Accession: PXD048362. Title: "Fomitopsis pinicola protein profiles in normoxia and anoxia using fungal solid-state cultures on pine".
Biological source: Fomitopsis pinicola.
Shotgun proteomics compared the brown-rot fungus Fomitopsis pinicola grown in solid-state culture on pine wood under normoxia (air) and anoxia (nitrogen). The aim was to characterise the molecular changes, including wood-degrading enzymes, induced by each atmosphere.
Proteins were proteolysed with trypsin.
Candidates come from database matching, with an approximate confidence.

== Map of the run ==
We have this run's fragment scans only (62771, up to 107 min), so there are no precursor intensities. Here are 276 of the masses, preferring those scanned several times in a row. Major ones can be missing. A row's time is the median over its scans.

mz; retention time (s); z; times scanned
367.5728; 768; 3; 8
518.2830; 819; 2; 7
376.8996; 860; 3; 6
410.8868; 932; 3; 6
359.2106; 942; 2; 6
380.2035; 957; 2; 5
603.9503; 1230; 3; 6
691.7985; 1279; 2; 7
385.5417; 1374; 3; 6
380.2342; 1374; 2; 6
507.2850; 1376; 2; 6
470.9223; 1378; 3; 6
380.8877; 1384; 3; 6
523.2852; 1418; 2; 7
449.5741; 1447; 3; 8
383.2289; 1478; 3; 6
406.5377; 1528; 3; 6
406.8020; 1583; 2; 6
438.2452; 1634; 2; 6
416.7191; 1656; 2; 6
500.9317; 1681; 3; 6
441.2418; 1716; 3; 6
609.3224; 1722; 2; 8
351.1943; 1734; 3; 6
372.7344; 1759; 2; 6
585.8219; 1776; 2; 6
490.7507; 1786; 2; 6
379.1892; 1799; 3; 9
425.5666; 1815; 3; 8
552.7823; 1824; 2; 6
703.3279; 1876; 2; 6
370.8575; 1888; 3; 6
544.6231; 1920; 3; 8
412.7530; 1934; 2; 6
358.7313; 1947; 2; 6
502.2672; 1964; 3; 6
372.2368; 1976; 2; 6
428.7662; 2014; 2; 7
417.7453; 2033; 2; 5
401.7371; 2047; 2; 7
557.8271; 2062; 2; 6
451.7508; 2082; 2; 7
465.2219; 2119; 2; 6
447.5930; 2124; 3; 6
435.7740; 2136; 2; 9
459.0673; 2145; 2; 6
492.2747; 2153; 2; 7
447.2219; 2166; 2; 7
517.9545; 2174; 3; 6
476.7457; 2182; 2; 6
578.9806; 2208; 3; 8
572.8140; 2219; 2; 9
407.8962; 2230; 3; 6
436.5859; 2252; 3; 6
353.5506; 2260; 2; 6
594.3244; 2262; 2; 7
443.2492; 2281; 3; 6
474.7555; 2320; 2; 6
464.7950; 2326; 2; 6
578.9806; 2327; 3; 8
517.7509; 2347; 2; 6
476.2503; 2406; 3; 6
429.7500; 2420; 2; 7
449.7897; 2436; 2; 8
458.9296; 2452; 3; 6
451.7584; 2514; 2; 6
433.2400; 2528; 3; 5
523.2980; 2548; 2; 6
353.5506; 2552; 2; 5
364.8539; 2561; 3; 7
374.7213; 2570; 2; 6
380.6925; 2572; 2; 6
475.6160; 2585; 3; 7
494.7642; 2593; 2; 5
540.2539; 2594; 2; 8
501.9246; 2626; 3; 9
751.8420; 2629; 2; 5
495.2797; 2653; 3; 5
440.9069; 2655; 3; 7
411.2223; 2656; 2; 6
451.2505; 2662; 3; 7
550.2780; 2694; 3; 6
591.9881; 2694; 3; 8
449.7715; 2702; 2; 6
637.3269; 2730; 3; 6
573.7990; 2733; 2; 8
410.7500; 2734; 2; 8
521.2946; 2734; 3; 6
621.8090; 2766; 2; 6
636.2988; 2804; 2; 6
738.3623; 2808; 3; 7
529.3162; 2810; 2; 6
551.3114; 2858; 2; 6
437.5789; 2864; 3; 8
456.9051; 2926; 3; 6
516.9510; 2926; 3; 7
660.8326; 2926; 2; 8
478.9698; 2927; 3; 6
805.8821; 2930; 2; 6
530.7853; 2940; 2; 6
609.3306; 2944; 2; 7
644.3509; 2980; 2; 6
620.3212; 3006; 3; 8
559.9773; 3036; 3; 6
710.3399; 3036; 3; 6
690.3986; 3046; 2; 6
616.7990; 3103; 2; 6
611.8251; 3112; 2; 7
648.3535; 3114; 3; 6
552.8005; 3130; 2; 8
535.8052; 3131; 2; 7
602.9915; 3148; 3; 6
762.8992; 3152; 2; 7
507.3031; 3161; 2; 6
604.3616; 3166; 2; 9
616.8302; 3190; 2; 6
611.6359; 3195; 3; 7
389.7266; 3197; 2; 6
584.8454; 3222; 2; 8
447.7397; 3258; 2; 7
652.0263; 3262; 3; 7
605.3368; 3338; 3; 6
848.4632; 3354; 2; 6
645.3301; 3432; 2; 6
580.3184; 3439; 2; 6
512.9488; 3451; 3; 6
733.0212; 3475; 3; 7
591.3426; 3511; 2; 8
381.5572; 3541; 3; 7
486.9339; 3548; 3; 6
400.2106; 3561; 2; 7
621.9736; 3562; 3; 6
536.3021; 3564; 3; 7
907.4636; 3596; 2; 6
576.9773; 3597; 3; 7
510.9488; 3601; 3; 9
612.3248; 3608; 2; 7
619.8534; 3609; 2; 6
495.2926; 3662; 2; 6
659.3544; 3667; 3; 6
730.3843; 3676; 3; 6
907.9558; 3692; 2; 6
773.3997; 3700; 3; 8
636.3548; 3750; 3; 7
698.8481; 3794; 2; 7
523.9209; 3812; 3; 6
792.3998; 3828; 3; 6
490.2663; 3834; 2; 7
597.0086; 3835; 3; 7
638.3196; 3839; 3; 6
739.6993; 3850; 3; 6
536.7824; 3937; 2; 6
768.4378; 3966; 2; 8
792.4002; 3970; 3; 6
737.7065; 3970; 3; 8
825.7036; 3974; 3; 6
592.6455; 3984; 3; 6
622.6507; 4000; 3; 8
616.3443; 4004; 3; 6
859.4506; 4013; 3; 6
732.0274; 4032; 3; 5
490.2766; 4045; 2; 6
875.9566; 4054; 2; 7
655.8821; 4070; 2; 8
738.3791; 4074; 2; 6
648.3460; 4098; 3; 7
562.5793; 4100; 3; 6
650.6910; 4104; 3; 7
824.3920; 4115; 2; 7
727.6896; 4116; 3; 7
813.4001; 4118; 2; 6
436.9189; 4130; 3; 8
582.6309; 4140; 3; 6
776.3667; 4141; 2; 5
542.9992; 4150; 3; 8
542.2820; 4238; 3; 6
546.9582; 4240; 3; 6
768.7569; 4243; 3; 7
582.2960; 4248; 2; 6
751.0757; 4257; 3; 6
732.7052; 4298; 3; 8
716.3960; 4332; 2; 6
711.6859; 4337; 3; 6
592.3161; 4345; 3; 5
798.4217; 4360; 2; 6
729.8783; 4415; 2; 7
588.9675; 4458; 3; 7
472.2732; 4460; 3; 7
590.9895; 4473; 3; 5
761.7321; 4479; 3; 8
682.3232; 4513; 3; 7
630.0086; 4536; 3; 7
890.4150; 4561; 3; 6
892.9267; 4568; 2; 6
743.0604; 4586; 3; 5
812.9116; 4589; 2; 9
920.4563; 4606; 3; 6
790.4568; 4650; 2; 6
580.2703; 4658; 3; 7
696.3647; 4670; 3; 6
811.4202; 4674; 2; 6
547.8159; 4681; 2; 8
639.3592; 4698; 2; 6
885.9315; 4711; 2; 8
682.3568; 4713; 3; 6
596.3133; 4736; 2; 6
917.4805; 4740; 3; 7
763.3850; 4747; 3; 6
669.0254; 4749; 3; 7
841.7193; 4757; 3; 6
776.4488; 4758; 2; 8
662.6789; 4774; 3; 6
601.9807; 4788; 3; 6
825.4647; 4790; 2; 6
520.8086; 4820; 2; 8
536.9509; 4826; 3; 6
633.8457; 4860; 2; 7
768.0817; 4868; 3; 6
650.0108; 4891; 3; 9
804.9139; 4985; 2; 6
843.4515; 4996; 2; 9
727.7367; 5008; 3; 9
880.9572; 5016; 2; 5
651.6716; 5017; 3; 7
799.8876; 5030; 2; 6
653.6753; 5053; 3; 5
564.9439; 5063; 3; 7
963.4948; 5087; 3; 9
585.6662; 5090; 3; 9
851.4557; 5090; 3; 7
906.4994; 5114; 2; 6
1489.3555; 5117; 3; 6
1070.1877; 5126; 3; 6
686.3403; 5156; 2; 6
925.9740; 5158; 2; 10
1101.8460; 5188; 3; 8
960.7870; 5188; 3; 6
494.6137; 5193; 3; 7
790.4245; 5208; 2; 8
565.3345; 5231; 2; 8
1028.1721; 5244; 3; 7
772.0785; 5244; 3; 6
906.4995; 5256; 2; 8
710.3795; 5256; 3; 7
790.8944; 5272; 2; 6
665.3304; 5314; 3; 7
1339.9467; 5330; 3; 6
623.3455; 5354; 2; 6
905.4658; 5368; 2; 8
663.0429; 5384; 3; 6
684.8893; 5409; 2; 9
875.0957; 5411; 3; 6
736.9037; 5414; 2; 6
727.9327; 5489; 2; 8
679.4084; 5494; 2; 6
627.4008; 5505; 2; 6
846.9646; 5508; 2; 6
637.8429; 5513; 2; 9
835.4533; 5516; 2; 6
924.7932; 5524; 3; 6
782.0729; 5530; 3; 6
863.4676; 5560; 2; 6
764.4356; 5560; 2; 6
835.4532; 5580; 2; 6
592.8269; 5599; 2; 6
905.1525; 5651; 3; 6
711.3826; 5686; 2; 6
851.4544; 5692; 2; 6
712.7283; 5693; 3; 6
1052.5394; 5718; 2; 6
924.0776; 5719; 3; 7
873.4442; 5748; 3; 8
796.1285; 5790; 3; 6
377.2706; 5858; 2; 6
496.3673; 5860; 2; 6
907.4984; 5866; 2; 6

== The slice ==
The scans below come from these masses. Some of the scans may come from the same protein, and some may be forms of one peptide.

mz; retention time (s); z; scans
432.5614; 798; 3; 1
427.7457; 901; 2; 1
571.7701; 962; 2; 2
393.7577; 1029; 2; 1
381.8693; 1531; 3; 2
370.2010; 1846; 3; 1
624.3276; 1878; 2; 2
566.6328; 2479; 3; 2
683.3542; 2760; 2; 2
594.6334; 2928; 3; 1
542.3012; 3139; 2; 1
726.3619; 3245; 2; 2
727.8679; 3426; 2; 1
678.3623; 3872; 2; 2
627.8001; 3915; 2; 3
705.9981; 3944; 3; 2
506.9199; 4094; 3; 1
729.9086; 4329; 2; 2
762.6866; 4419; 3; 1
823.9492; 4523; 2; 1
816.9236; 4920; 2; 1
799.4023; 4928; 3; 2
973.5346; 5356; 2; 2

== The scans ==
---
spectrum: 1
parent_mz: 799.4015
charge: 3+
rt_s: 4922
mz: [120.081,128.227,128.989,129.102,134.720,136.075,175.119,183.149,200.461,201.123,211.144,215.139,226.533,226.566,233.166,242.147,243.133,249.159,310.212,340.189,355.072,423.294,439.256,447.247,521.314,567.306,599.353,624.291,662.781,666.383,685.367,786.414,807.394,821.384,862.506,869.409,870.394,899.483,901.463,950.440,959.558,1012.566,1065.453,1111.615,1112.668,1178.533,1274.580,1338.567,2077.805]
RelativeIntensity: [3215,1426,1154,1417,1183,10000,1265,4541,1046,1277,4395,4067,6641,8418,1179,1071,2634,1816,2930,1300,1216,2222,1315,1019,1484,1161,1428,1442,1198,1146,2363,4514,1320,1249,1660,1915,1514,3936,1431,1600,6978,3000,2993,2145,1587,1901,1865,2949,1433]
Peptide call: IEDFGVHANQYYPLEVQVFK (prob. 90%)
From: COP9 signalosome complex subunit 5 (FOMPIDRAFT_1025013, S8E1W2, Fomitopsis schrenkii)
Peak annotations: 136.075 (Imm-Y), 959.558 (y_8+), 215.139 (a_2+), 120.081 (Imm-F), 243.133 (b_2+), 869.409 (b_8+), 1274.580 (b_11+), 862.506 (y_7+), 521.314 (y_4+), 129.102 (y_1-H2O+), 439.256 (internal PLEV), 340.189 (internal PLE), 666.383 (internal PLEVQV)
Probably mixed in: IFC[Carbamidomethyl]LDEADEMLSR, charge 2, m/z 799.86; its peaks: 175.119 (y_1+), 821.384 (y_7+), 1065.453 (y_9+), 1178.533 (y_10+), 1338.567 (y_11+)

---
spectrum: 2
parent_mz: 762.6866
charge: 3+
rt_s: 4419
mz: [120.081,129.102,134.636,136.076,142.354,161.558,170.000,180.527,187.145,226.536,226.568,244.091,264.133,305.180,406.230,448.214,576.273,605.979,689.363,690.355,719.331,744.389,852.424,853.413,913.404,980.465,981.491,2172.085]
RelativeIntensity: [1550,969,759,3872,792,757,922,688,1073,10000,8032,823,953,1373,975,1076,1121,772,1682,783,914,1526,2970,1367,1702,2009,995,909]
Peptide call: VNAANEANEYMVQYIQGSER (prob. 90%)
From: COP9 signalosome complex subunit 5 (FOMPIDRAFT_1025013, S8E1W2, Fomitopsis schrenkii)
Peak annotations: 136.076 (Imm-Y), 852.424 (y_7+), 980.465 (y_8+), 913.404 (b_9+), 689.363 (y_6+), 576.273 (y_5+), 448.214 (y_4+)

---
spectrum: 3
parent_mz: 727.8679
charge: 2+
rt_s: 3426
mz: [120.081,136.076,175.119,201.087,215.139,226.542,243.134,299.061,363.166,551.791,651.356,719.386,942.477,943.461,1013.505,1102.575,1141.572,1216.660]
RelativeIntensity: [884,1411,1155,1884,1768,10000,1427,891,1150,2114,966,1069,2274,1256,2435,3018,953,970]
Peptide call: EAIQAYQALEYR (prob. 99%)
From: Uncharacterized protein (FOMPIDRAFT_1022756, S8FMQ8, Fomitopsis schrenkii)
Peak annotations: 1013.505 (y_8+), 942.477 (y_7+), 201.087 (b_2+), 136.076 (Imm-Y), 175.119 (y_1+), 363.166 (internal QAY), 651.356 (y_5+), 1141.572 (y_9+)

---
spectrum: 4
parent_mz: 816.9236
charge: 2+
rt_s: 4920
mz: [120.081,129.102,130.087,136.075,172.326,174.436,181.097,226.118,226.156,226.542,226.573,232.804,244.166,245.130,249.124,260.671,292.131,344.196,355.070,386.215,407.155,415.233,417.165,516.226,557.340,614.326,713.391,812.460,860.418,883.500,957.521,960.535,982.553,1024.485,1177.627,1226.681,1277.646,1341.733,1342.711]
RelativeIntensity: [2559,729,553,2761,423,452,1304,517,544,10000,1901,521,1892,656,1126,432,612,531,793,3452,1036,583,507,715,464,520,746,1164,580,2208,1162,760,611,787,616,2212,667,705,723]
Peptide call: YQDPFVAVVIDPNR (prob. 99%)
From: COP9 signalosome complex subunit 5 (FOMPIDRAFT_1025013, S8E1W2, Fomitopsis schrenkii)
Peak annotations: 386.215 (y_3+), 136.075 (Imm-Y), 120.081 (Imm-F), 1226.681 (y_11+), 883.500 (y_8+), 812.460 (y_7+), 407.155 (b_3+), 713.391 (y_6+), 1341.733 (y_12+), 292.131 (b_2+), 982.553 (y_9+), 415.233 (internal PFVA), 344.196 (internal PFV), 614.326 (y_5+)

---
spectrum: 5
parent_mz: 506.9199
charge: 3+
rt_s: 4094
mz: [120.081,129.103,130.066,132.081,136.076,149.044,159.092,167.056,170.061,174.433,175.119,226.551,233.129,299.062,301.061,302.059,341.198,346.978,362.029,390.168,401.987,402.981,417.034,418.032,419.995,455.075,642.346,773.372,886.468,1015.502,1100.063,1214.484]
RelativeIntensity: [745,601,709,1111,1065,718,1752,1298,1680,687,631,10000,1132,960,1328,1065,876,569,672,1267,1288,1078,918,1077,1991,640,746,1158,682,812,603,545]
Peptide call: SGVPYEIMGLMHGK (prob. 90%)
From: COP9 signalosome complex subunit 5 (FOMPIDRAFT_1025013, S8E1W2, Fomitopsis schrenkii)
Peak annotations: 773.372 (y_7+), 136.076 (Imm-Y), 341.198 (y_3+), 1015.502 (y_9+), 642.346 (y_6+), 886.468 (y_8+), 129.103 (y_1-H2O+)

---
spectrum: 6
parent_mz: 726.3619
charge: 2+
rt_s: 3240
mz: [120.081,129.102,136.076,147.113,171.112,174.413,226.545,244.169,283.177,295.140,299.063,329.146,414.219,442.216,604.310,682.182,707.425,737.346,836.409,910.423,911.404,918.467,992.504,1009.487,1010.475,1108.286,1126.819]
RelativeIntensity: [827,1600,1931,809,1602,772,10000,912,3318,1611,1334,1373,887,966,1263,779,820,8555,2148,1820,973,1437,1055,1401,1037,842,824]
Peptide call: no confident match

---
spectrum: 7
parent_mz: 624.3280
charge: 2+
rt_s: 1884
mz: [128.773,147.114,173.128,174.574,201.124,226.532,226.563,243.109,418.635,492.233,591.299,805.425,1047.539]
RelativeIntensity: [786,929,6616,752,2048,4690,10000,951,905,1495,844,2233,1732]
Peptide call: SINQTLVDTEK (prob. 99%)
From: Uncharacterized protein (FOMPIDRAFT_1022756, S8FMQ8, Fomitopsis schrenkii)
Peak annotations: 173.128 (a_2+), 805.425 (y_7+), 201.124 (b_2+), 1047.539 (y_9+), 492.233 (y_4+), 243.109 (internal NQ), 147.114 (y_1+), 591.299 (y_5+)

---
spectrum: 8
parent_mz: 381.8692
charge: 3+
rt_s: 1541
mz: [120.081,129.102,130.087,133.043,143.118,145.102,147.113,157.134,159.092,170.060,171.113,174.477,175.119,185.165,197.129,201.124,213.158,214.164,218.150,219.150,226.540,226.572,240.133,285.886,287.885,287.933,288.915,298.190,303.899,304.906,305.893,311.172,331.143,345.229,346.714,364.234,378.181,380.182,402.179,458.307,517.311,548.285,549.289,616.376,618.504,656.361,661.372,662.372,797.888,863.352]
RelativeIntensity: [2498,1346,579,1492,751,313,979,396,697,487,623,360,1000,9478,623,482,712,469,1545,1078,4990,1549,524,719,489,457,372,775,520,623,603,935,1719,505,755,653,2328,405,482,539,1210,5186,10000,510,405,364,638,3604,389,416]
Peptide call: unassigned

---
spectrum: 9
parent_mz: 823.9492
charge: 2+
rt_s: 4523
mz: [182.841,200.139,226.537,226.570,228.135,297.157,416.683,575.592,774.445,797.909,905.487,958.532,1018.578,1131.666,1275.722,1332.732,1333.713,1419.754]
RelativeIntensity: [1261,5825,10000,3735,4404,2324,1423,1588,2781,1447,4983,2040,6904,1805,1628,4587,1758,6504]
Peptide call: NLSGGSIIMTASVAGLR (prob. 90%)
From: NAD-binding protein (FOMPIDRAFT_95628, S8FH93, Fomitopsis schrenkii)
Peak annotations: 1018.578 (y_10+), 1419.754 (y_15+), 200.139 (a_2+), 905.487 (y_9+), 1332.732 (y_14+), 228.135 (b_2+), 774.445 (y_8+), 297.157 (b_3-H2O+), 1131.666 (y_11+), 1275.722 (y_13+)

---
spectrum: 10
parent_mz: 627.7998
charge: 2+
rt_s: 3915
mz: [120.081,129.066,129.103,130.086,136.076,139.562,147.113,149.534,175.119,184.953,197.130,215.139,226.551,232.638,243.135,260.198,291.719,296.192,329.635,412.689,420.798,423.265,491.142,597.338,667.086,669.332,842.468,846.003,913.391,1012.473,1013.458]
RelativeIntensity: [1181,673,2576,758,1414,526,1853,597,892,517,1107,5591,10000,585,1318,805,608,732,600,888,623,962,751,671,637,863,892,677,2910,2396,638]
Peptide call: EIVDEMDYLK (prob. 99%)
From: GOLD domain-containing protein (FOMPIDRAFT_1160641, S8EFY7, Fomitopsis schrenkii)
Peak annotations: 215.139 (a_2+), 913.391 (y_7+), 129.103 (y_1-H2O+), 1012.473 (y_8+), 147.113 (y_1+), 136.076 (Imm-Y), 243.135 (b_2+), 423.265 (y_3+), 669.332 (y_5+), 260.198 (y_2+), 130.086 (y_1-NH3+)

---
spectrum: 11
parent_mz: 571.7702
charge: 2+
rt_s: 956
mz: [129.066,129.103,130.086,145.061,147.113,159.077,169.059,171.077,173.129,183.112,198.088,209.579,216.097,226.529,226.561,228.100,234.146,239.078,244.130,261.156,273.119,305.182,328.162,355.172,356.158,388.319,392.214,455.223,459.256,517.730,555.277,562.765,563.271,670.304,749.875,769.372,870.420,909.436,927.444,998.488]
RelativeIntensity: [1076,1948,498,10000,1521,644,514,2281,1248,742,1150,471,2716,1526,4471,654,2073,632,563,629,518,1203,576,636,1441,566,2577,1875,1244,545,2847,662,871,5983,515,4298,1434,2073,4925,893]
Peptide call: SGAGTVDYSASK (prob. 99%)
From: NAD-binding protein (FOMPIDRAFT_95628, S8FH93, Fomitopsis schrenkii)
Peak annotations: 145.061 (b_2+), 670.304 (y_6+), 927.444 (y_9+), 769.372 (y_7+), 555.277 (y_5+), 216.097 (b_3+), 392.214 (y_4+), 234.146 (y_2+), 909.436 (y_9-H2O+), 129.103 (y_1-H2O+), 455.223 (b_6-H2O+), 147.113 (y_1+), 356.158 (b_5-H2O+), 870.420 (y_8+), 305.182 (y_3+), 198.088 (b_3-H2O+), 129.066 (internal GA), 998.488 (y_10+), 563.271 (precursor-H2O++ isotope), 562.765 (precursor-H2O++), 159.077 (internal GT), 273.119 (b_4+), 130.086 (y_1-NH3+)

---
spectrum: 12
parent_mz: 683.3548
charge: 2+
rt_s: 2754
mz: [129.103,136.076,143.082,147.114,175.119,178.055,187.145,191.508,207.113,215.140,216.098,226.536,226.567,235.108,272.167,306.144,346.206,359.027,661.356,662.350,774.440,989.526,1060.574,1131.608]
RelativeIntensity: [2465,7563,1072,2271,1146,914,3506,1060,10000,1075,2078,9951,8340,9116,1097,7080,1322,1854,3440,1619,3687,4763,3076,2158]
Peptide call: AYAASQLSDLAQK (prob. 99%)
From: COP9 signalosome complex subunit 5 (FOMPIDRAFT_1025013, S8E1W2, Fomitopsis schrenkii)
Peak annotations: 207.113 (a_2+), 235.108 (b_2+), 136.076 (Imm-Y), 306.144 (b_3+), 989.526 (y_9+), 774.440 (y_7+), 661.356 (y_6+), 1060.574 (y_10+), 129.103 (y_1-H2O+), 147.114 (y_1+), 1131.608 (y_11+), 216.098 (internal SQ), 346.206 (y_3+), 143.082 (internal AA)

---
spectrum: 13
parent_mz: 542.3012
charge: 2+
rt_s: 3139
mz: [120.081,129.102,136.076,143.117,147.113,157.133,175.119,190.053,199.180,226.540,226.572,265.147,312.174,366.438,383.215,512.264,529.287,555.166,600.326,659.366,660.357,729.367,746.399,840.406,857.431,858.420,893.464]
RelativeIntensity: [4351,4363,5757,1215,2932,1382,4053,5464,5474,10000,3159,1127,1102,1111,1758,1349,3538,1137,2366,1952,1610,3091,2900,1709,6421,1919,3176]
Peptide call: LLQEAPWAR (prob. 99%)
From: COP9 signalosome complex subunit 5 (FOMPIDRAFT_1025013, S8E1W2, Fomitopsis schrenkii)
Peak annotations: 857.431 (y_7+), 199.180 (a_2+), 175.119 (y_1+), 529.287 (y_4+), 729.367 (y_6+), 600.326 (y_5+), 840.406 (y_7-NH3+), 512.264 (y_4-NH3+), 265.147 (y_4++)

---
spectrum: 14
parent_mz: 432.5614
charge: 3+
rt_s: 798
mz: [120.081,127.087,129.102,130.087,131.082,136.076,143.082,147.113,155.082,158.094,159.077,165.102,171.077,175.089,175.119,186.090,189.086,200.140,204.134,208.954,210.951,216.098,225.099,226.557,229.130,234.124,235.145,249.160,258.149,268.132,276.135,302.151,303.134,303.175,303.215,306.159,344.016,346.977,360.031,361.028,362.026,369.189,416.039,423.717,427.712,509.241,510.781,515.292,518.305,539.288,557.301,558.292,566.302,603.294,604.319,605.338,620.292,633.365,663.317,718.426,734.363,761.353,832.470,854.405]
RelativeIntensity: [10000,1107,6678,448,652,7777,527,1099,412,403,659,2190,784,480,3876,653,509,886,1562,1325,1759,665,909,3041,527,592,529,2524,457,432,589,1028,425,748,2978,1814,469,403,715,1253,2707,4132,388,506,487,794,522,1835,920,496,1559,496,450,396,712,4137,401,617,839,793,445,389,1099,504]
Peptide call: FQSTNISTNKR (prob. 99%)
From: GOLD domain-containing protein (FOMPIDRAFT_1160641, S8EFY7, Fomitopsis schrenkii)
Peak annotations: 120.081 (Imm-F), 605.338 (y_5+), 175.119 (y_1+), 303.215 (y_2+), 832.470 (y_7+), 518.305 (y_4+), 718.426 (y_6+), 303.175 (y_5++), 276.135 (b_2+), 510.781 (y_9++), 566.302 (y_10-NH3++), 303.134 (internal STN), 158.094 (y_1-NH3+), 761.353 (b_7-NH3+)

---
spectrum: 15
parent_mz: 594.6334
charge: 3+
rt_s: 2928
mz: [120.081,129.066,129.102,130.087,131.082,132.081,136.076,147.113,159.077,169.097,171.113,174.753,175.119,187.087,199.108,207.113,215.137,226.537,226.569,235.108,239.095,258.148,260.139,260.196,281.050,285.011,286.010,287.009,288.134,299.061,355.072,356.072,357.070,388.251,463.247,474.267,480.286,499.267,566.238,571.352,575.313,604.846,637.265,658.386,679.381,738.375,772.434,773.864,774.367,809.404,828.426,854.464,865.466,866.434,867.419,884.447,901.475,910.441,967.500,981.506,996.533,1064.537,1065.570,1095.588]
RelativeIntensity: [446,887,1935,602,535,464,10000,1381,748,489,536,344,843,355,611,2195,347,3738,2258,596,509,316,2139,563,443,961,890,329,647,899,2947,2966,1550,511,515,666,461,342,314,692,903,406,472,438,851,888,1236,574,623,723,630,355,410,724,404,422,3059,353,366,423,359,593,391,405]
Peptide call: SAVNNMAQTSVYQLQK (prob. 90%)
From: NAD-binding protein (FOMPIDRAFT_95628, S8FH93, Fomitopsis schrenkii)
Peak annotations: 136.076 (Imm-Y), 129.102 (y_1-H2O+), 147.113 (y_1+), 679.381 (y_5+), 159.077 (b_2+), 130.087 (y_1-NH3+), 131.082 (a_2+), 388.251 (y_3+), 865.466 (y_7+), 258.148 (b_3+)

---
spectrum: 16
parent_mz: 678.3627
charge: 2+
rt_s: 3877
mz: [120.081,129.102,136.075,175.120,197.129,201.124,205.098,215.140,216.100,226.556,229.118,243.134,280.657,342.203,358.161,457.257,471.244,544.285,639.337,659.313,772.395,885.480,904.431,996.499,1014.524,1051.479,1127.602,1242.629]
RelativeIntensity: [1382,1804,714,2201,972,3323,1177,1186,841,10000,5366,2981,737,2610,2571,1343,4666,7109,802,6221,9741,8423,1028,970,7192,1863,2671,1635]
Peptide call: IDIEIIDSGPQR (prob. 99%)
From: GOLD domain-containing protein (FOMPIDRAFT_1160641, S8EFY7, Fomitopsis schrenkii)
Peak annotations: 772.395 (y_7+), 885.480 (y_8+), 1014.524 (y_9+), 544.285 (y_5+), 659.313 (y_6+), 229.118 (b_2+), 471.244 (b_4+), 201.124 (a_2+), 243.134 (internal IE), 1127.602 (y_10+), 342.203 (b_3+), 358.161 (internal DIE), 175.120 (y_1+), 1242.629 (y_11+), 457.257 (y_4+), 215.140 (internal IE-CO)

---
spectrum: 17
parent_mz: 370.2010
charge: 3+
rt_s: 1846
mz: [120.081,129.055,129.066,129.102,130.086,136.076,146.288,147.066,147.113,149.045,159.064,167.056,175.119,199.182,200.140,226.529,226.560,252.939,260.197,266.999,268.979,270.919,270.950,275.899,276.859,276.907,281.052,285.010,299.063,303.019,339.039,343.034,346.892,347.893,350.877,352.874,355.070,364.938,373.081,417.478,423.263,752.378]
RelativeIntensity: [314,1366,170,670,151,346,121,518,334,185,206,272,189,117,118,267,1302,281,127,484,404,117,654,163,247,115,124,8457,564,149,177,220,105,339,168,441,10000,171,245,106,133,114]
Peptide call: AKELDEYLK (prob. 90%)
From: Amidase domain-containing protein (FOMPIDRAFT_1045800, S8FTI5, Fomitopsis schrenkii)
Peak annotations: 129.102 (y_1-H2O+), 136.076 (Imm-Y), 147.113 (y_1+), 130.086 (y_1-NH3+), 423.263 (y_3+), 260.197 (y_2+), 200.140 (b_2+)

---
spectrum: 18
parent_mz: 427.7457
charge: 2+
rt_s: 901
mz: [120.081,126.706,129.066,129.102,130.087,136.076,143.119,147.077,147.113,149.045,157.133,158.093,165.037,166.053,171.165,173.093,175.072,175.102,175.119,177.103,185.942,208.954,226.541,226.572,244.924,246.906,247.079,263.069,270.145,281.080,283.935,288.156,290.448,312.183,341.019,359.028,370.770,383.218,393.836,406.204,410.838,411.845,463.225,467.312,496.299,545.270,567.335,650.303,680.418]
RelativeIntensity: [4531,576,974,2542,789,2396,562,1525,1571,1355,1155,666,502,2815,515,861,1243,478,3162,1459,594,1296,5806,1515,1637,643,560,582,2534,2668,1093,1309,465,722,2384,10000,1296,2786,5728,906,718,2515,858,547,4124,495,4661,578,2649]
Peptide call: SSLAIAHR (prob. 99%)
From: Uncharacterized protein (FOMPIDRAFT_1022756, S8FMQ8, Fomitopsis schrenkii)
Peak annotations: 567.335 (y_5+), 496.299 (y_4+), 175.119 (y_1+), 383.218 (y_3+), 680.418 (y_6+), 270.145 (b_3-H2O+), 147.077 (a_2+), 288.156 (b_3+), 175.072 (b_2+), 312.183 (y_2+), 158.093 (y_1-NH3+)

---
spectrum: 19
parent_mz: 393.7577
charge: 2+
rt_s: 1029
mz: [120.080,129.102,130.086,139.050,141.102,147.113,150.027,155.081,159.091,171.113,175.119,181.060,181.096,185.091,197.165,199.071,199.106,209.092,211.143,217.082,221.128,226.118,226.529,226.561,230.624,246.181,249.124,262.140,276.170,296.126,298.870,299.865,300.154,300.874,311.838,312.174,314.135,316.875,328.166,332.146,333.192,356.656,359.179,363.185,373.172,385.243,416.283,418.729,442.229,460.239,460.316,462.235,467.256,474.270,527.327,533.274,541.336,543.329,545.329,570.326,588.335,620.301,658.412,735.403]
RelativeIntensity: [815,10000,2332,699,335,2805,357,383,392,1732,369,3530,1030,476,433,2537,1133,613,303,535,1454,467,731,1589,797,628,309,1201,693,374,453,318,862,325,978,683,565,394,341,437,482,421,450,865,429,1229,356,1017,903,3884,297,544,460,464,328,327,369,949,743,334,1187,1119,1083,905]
Peptide call: KLEGIVK (prob. 80%); alternatively something else (prob. 20%)
From: GOLD domain-containing protein (FOMPIDRAFT_1160641, S8EFY7, Fomitopsis schrenkii), if the peptide is right
Peak annotations: 129.102 (y_1-H2O+), 147.113 (y_1+), 130.086 (y_1-NH3+), 385.243 (precursor-NH3++), 658.412 (y_6+), 545.329 (y_5+), 246.181 (y_2+), 541.336 (b_5+), 416.283 (y_4+)

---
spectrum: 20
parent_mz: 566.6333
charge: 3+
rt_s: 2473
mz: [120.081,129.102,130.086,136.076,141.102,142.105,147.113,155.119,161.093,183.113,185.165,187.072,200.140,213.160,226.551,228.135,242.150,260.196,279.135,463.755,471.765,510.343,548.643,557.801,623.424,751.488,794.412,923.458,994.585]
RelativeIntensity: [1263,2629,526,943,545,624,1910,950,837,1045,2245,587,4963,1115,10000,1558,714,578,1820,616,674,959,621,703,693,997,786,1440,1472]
Peptide call: NLTSGGSSGGEGALIHLK (prob. 90%)
From: Amidase domain-containing protein (FOMPIDRAFT_1045800, S8FTI5, Fomitopsis schrenkii)
Peak annotations: 200.140 (a_2+), 129.102 (y_1-H2O+), 147.113 (y_1+), 228.135 (b_2+), 994.585 (y_10+), 751.488 (y_7+), 510.343 (y_4+), 242.150 (internal GAL), 623.424 (y_5+), 260.196 (y_2+), 130.086 (y_1-NH3+)

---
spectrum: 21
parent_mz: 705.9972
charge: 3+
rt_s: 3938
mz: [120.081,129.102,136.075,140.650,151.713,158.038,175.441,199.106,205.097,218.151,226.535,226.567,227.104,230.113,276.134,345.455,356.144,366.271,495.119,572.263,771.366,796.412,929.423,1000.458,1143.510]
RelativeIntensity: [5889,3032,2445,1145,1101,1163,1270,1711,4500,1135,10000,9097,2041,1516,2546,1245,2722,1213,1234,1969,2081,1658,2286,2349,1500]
Peptide call: FGATPEEIEAAASAAQMHER (prob. 90%)
From: Uncharacterized protein (FOMPIDRAFT_1022756, S8FMQ8, Fomitopsis schrenkii)
Peak annotations: 120.081 (Imm-F), 205.097 (b_2+), 356.144 (internal PEE), 276.134 (b_3+), 1000.458 (y_9+), 929.423 (y_8+), 771.366 (y_6+), 572.263 (y_4+), 230.113 (internal GAT)

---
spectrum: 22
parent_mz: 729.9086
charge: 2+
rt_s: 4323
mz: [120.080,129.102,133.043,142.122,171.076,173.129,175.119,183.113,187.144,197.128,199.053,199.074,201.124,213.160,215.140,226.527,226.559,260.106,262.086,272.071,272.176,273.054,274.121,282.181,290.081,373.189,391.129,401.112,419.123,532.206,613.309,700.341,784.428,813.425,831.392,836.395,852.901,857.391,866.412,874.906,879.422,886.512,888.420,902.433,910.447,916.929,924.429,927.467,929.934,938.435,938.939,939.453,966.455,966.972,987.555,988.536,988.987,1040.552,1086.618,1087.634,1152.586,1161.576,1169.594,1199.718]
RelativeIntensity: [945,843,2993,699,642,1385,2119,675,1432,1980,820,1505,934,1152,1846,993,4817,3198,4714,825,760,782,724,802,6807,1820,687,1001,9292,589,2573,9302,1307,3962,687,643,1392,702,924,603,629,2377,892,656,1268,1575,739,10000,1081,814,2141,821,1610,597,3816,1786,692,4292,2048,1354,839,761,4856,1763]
Peptide call: VC[Carbamidomethyl]IVTGVGSLAGIGR (prob. 90%)
From: NAD-binding protein (FOMPIDRAFT_95628, S8FH93, Fomitopsis schrenkii)
Peak annotations: 987.555 (y_11+), 260.106 (b_2+), 133.043 (Imm-C(cam)), 886.512 (y_10+), 175.119 (y_1+), 1086.618 (y_12+), 373.189 (b_3+), 1199.718 (y_13+)
Probably mixed in: C[Carbamidomethyl]EEINISGSFFR, charge 2, m/z 729.84; its peaks: 290.081 (b_2+), 419.123 (b_3+), 532.206 (b_4+), 613.309 (y_5+), 700.341 (y_6+), 813.425 (y_7+), 927.467 (y_8+), 1040.552 (y_9+), 1169.594 (y_10+)

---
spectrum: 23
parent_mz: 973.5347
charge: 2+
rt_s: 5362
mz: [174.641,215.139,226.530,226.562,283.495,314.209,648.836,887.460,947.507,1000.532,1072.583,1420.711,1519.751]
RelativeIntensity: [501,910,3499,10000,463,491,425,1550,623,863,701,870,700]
Peptide call: TLVIVDSFALPVQGTETR (prob. 90%)
From: COP9 signalosome complex subunit 5 (FOMPIDRAFT_1025013, S8E1W2, Fomitopsis schrenkii)
Peak annotations: 887.460 (y_8+), 215.139 (b_2+), 1420.711 (y_13+), 1000.532 (y_9+), 1519.751 (y_14+), 314.209 (b_3+)

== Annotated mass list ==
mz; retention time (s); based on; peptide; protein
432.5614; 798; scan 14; FQSTNISTNKR; GOLD domain-containing protein (S8EFY7)
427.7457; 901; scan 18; SSLAIAHR; Uncharacterized protein (S8FMQ8)
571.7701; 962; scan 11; SGAGTVDYSASK; NAD-binding protein (S8FH93)
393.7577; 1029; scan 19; KLEGIVK (uncertain); GOLD domain-containing protein (S8EFY7), if the peptide is right
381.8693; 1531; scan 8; unlabelled; -
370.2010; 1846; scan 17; AKELDEYLK; Amidase domain-containing protein (S8FTI5)
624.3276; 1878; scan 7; SINQTLVDTEK; Uncharacterized protein (S8FMQ8)
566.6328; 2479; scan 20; NLTSGGSSGGEGALIHLK; Amidase domain-containing protein (S8FTI5)
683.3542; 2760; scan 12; AYAASQLSDLAQK; COP9 signalosome complex subunit 5 (S8E1W2)
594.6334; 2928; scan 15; SAVNNMAQTSVYQLQK; NAD-binding protein (S8FH93)
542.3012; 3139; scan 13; LLQEAPWAR; COP9 signalosome complex subunit 5 (S8E1W2)
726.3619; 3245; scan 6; unlabelled; -
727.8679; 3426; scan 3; EAIQAYQALEYR; Uncharacterized protein (S8FMQ8)
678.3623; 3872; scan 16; IDIEIIDSGPQR; GOLD domain-containing protein (S8EFY7)
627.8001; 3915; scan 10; EIVDEMDYLK; GOLD domain-containing protein (S8EFY7)
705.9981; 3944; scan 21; FGATPEEIEAAASAAQMHER; Uncharacterized protein (S8FMQ8)
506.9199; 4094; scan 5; SGVPYEIMGLMHGK; COP9 signalosome complex subunit 5 (S8E1W2)
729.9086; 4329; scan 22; VC[Carbamidomethyl]IVTGVGSLAGIGR; NAD-binding protein (S8FH93)
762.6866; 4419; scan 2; VNAANEANEYMVQYIQGSER; COP9 signalosome complex subunit 5 (S8E1W2)
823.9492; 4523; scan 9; NLSGGSIIMTASVAGLR; NAD-binding protein (S8FH93)
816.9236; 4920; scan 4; YQDPFVAVVIDPNR; COP9 signalosome complex subunit 5 (S8E1W2)
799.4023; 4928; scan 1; IEDFGVHANQYYPLEVQVFK; COP9 signalosome complex subunit 5 (S8E1W2)
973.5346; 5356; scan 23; TLVIVDSFALPVQGTETR; COP9 signalosome complex subunit 5 (S8E1W2)

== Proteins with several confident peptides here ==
- Scans 1, 2, 4, 5, 12, 13 and 23: 7 peptides of COP9 signalosome complex subunit 5 (FOMPIDRAFT_1025013, S8E1W2, Fomitopsis schrenkii). These scans cover residues 38-46, 70-83, 88-125, 160-173, 210-229 and 259-271 of its 359 residues.
- Scans 3, 7, 18 and 21: 4 peptides of Uncharacterized protein (FOMPIDRAFT_1022756, S8FMQ8, Fomitopsis schrenkii). These scans cover residues 505-516, 580-590, 718-737 and 806-813 of its 1127 residues.
- Scans 9, 11, 15 and 22: 4 peptides of NAD-binding protein (FOMPIDRAFT_95628, S8FH93, Fomitopsis schrenkii). These scans cover residues 47-61 and 183-227 of its 314 residues.
- Scans 10, 14 and 16: 3 peptides of GOLD domain-containing protein (FOMPIDRAFT_1160641, S8EFY7, Fomitopsis schrenkii). These scans cover residues 72-83, 172-181 and 187-197 of its 231 residues. Scan 19 may belong here too.
- Scans 17 and 20: 2 peptides of Amidase domain-containing protein (FOMPIDRAFT_1045800, S8FTI5, Fomitopsis schrenkii). These scans cover residues 106-114 and 200-217 of its 561 residues.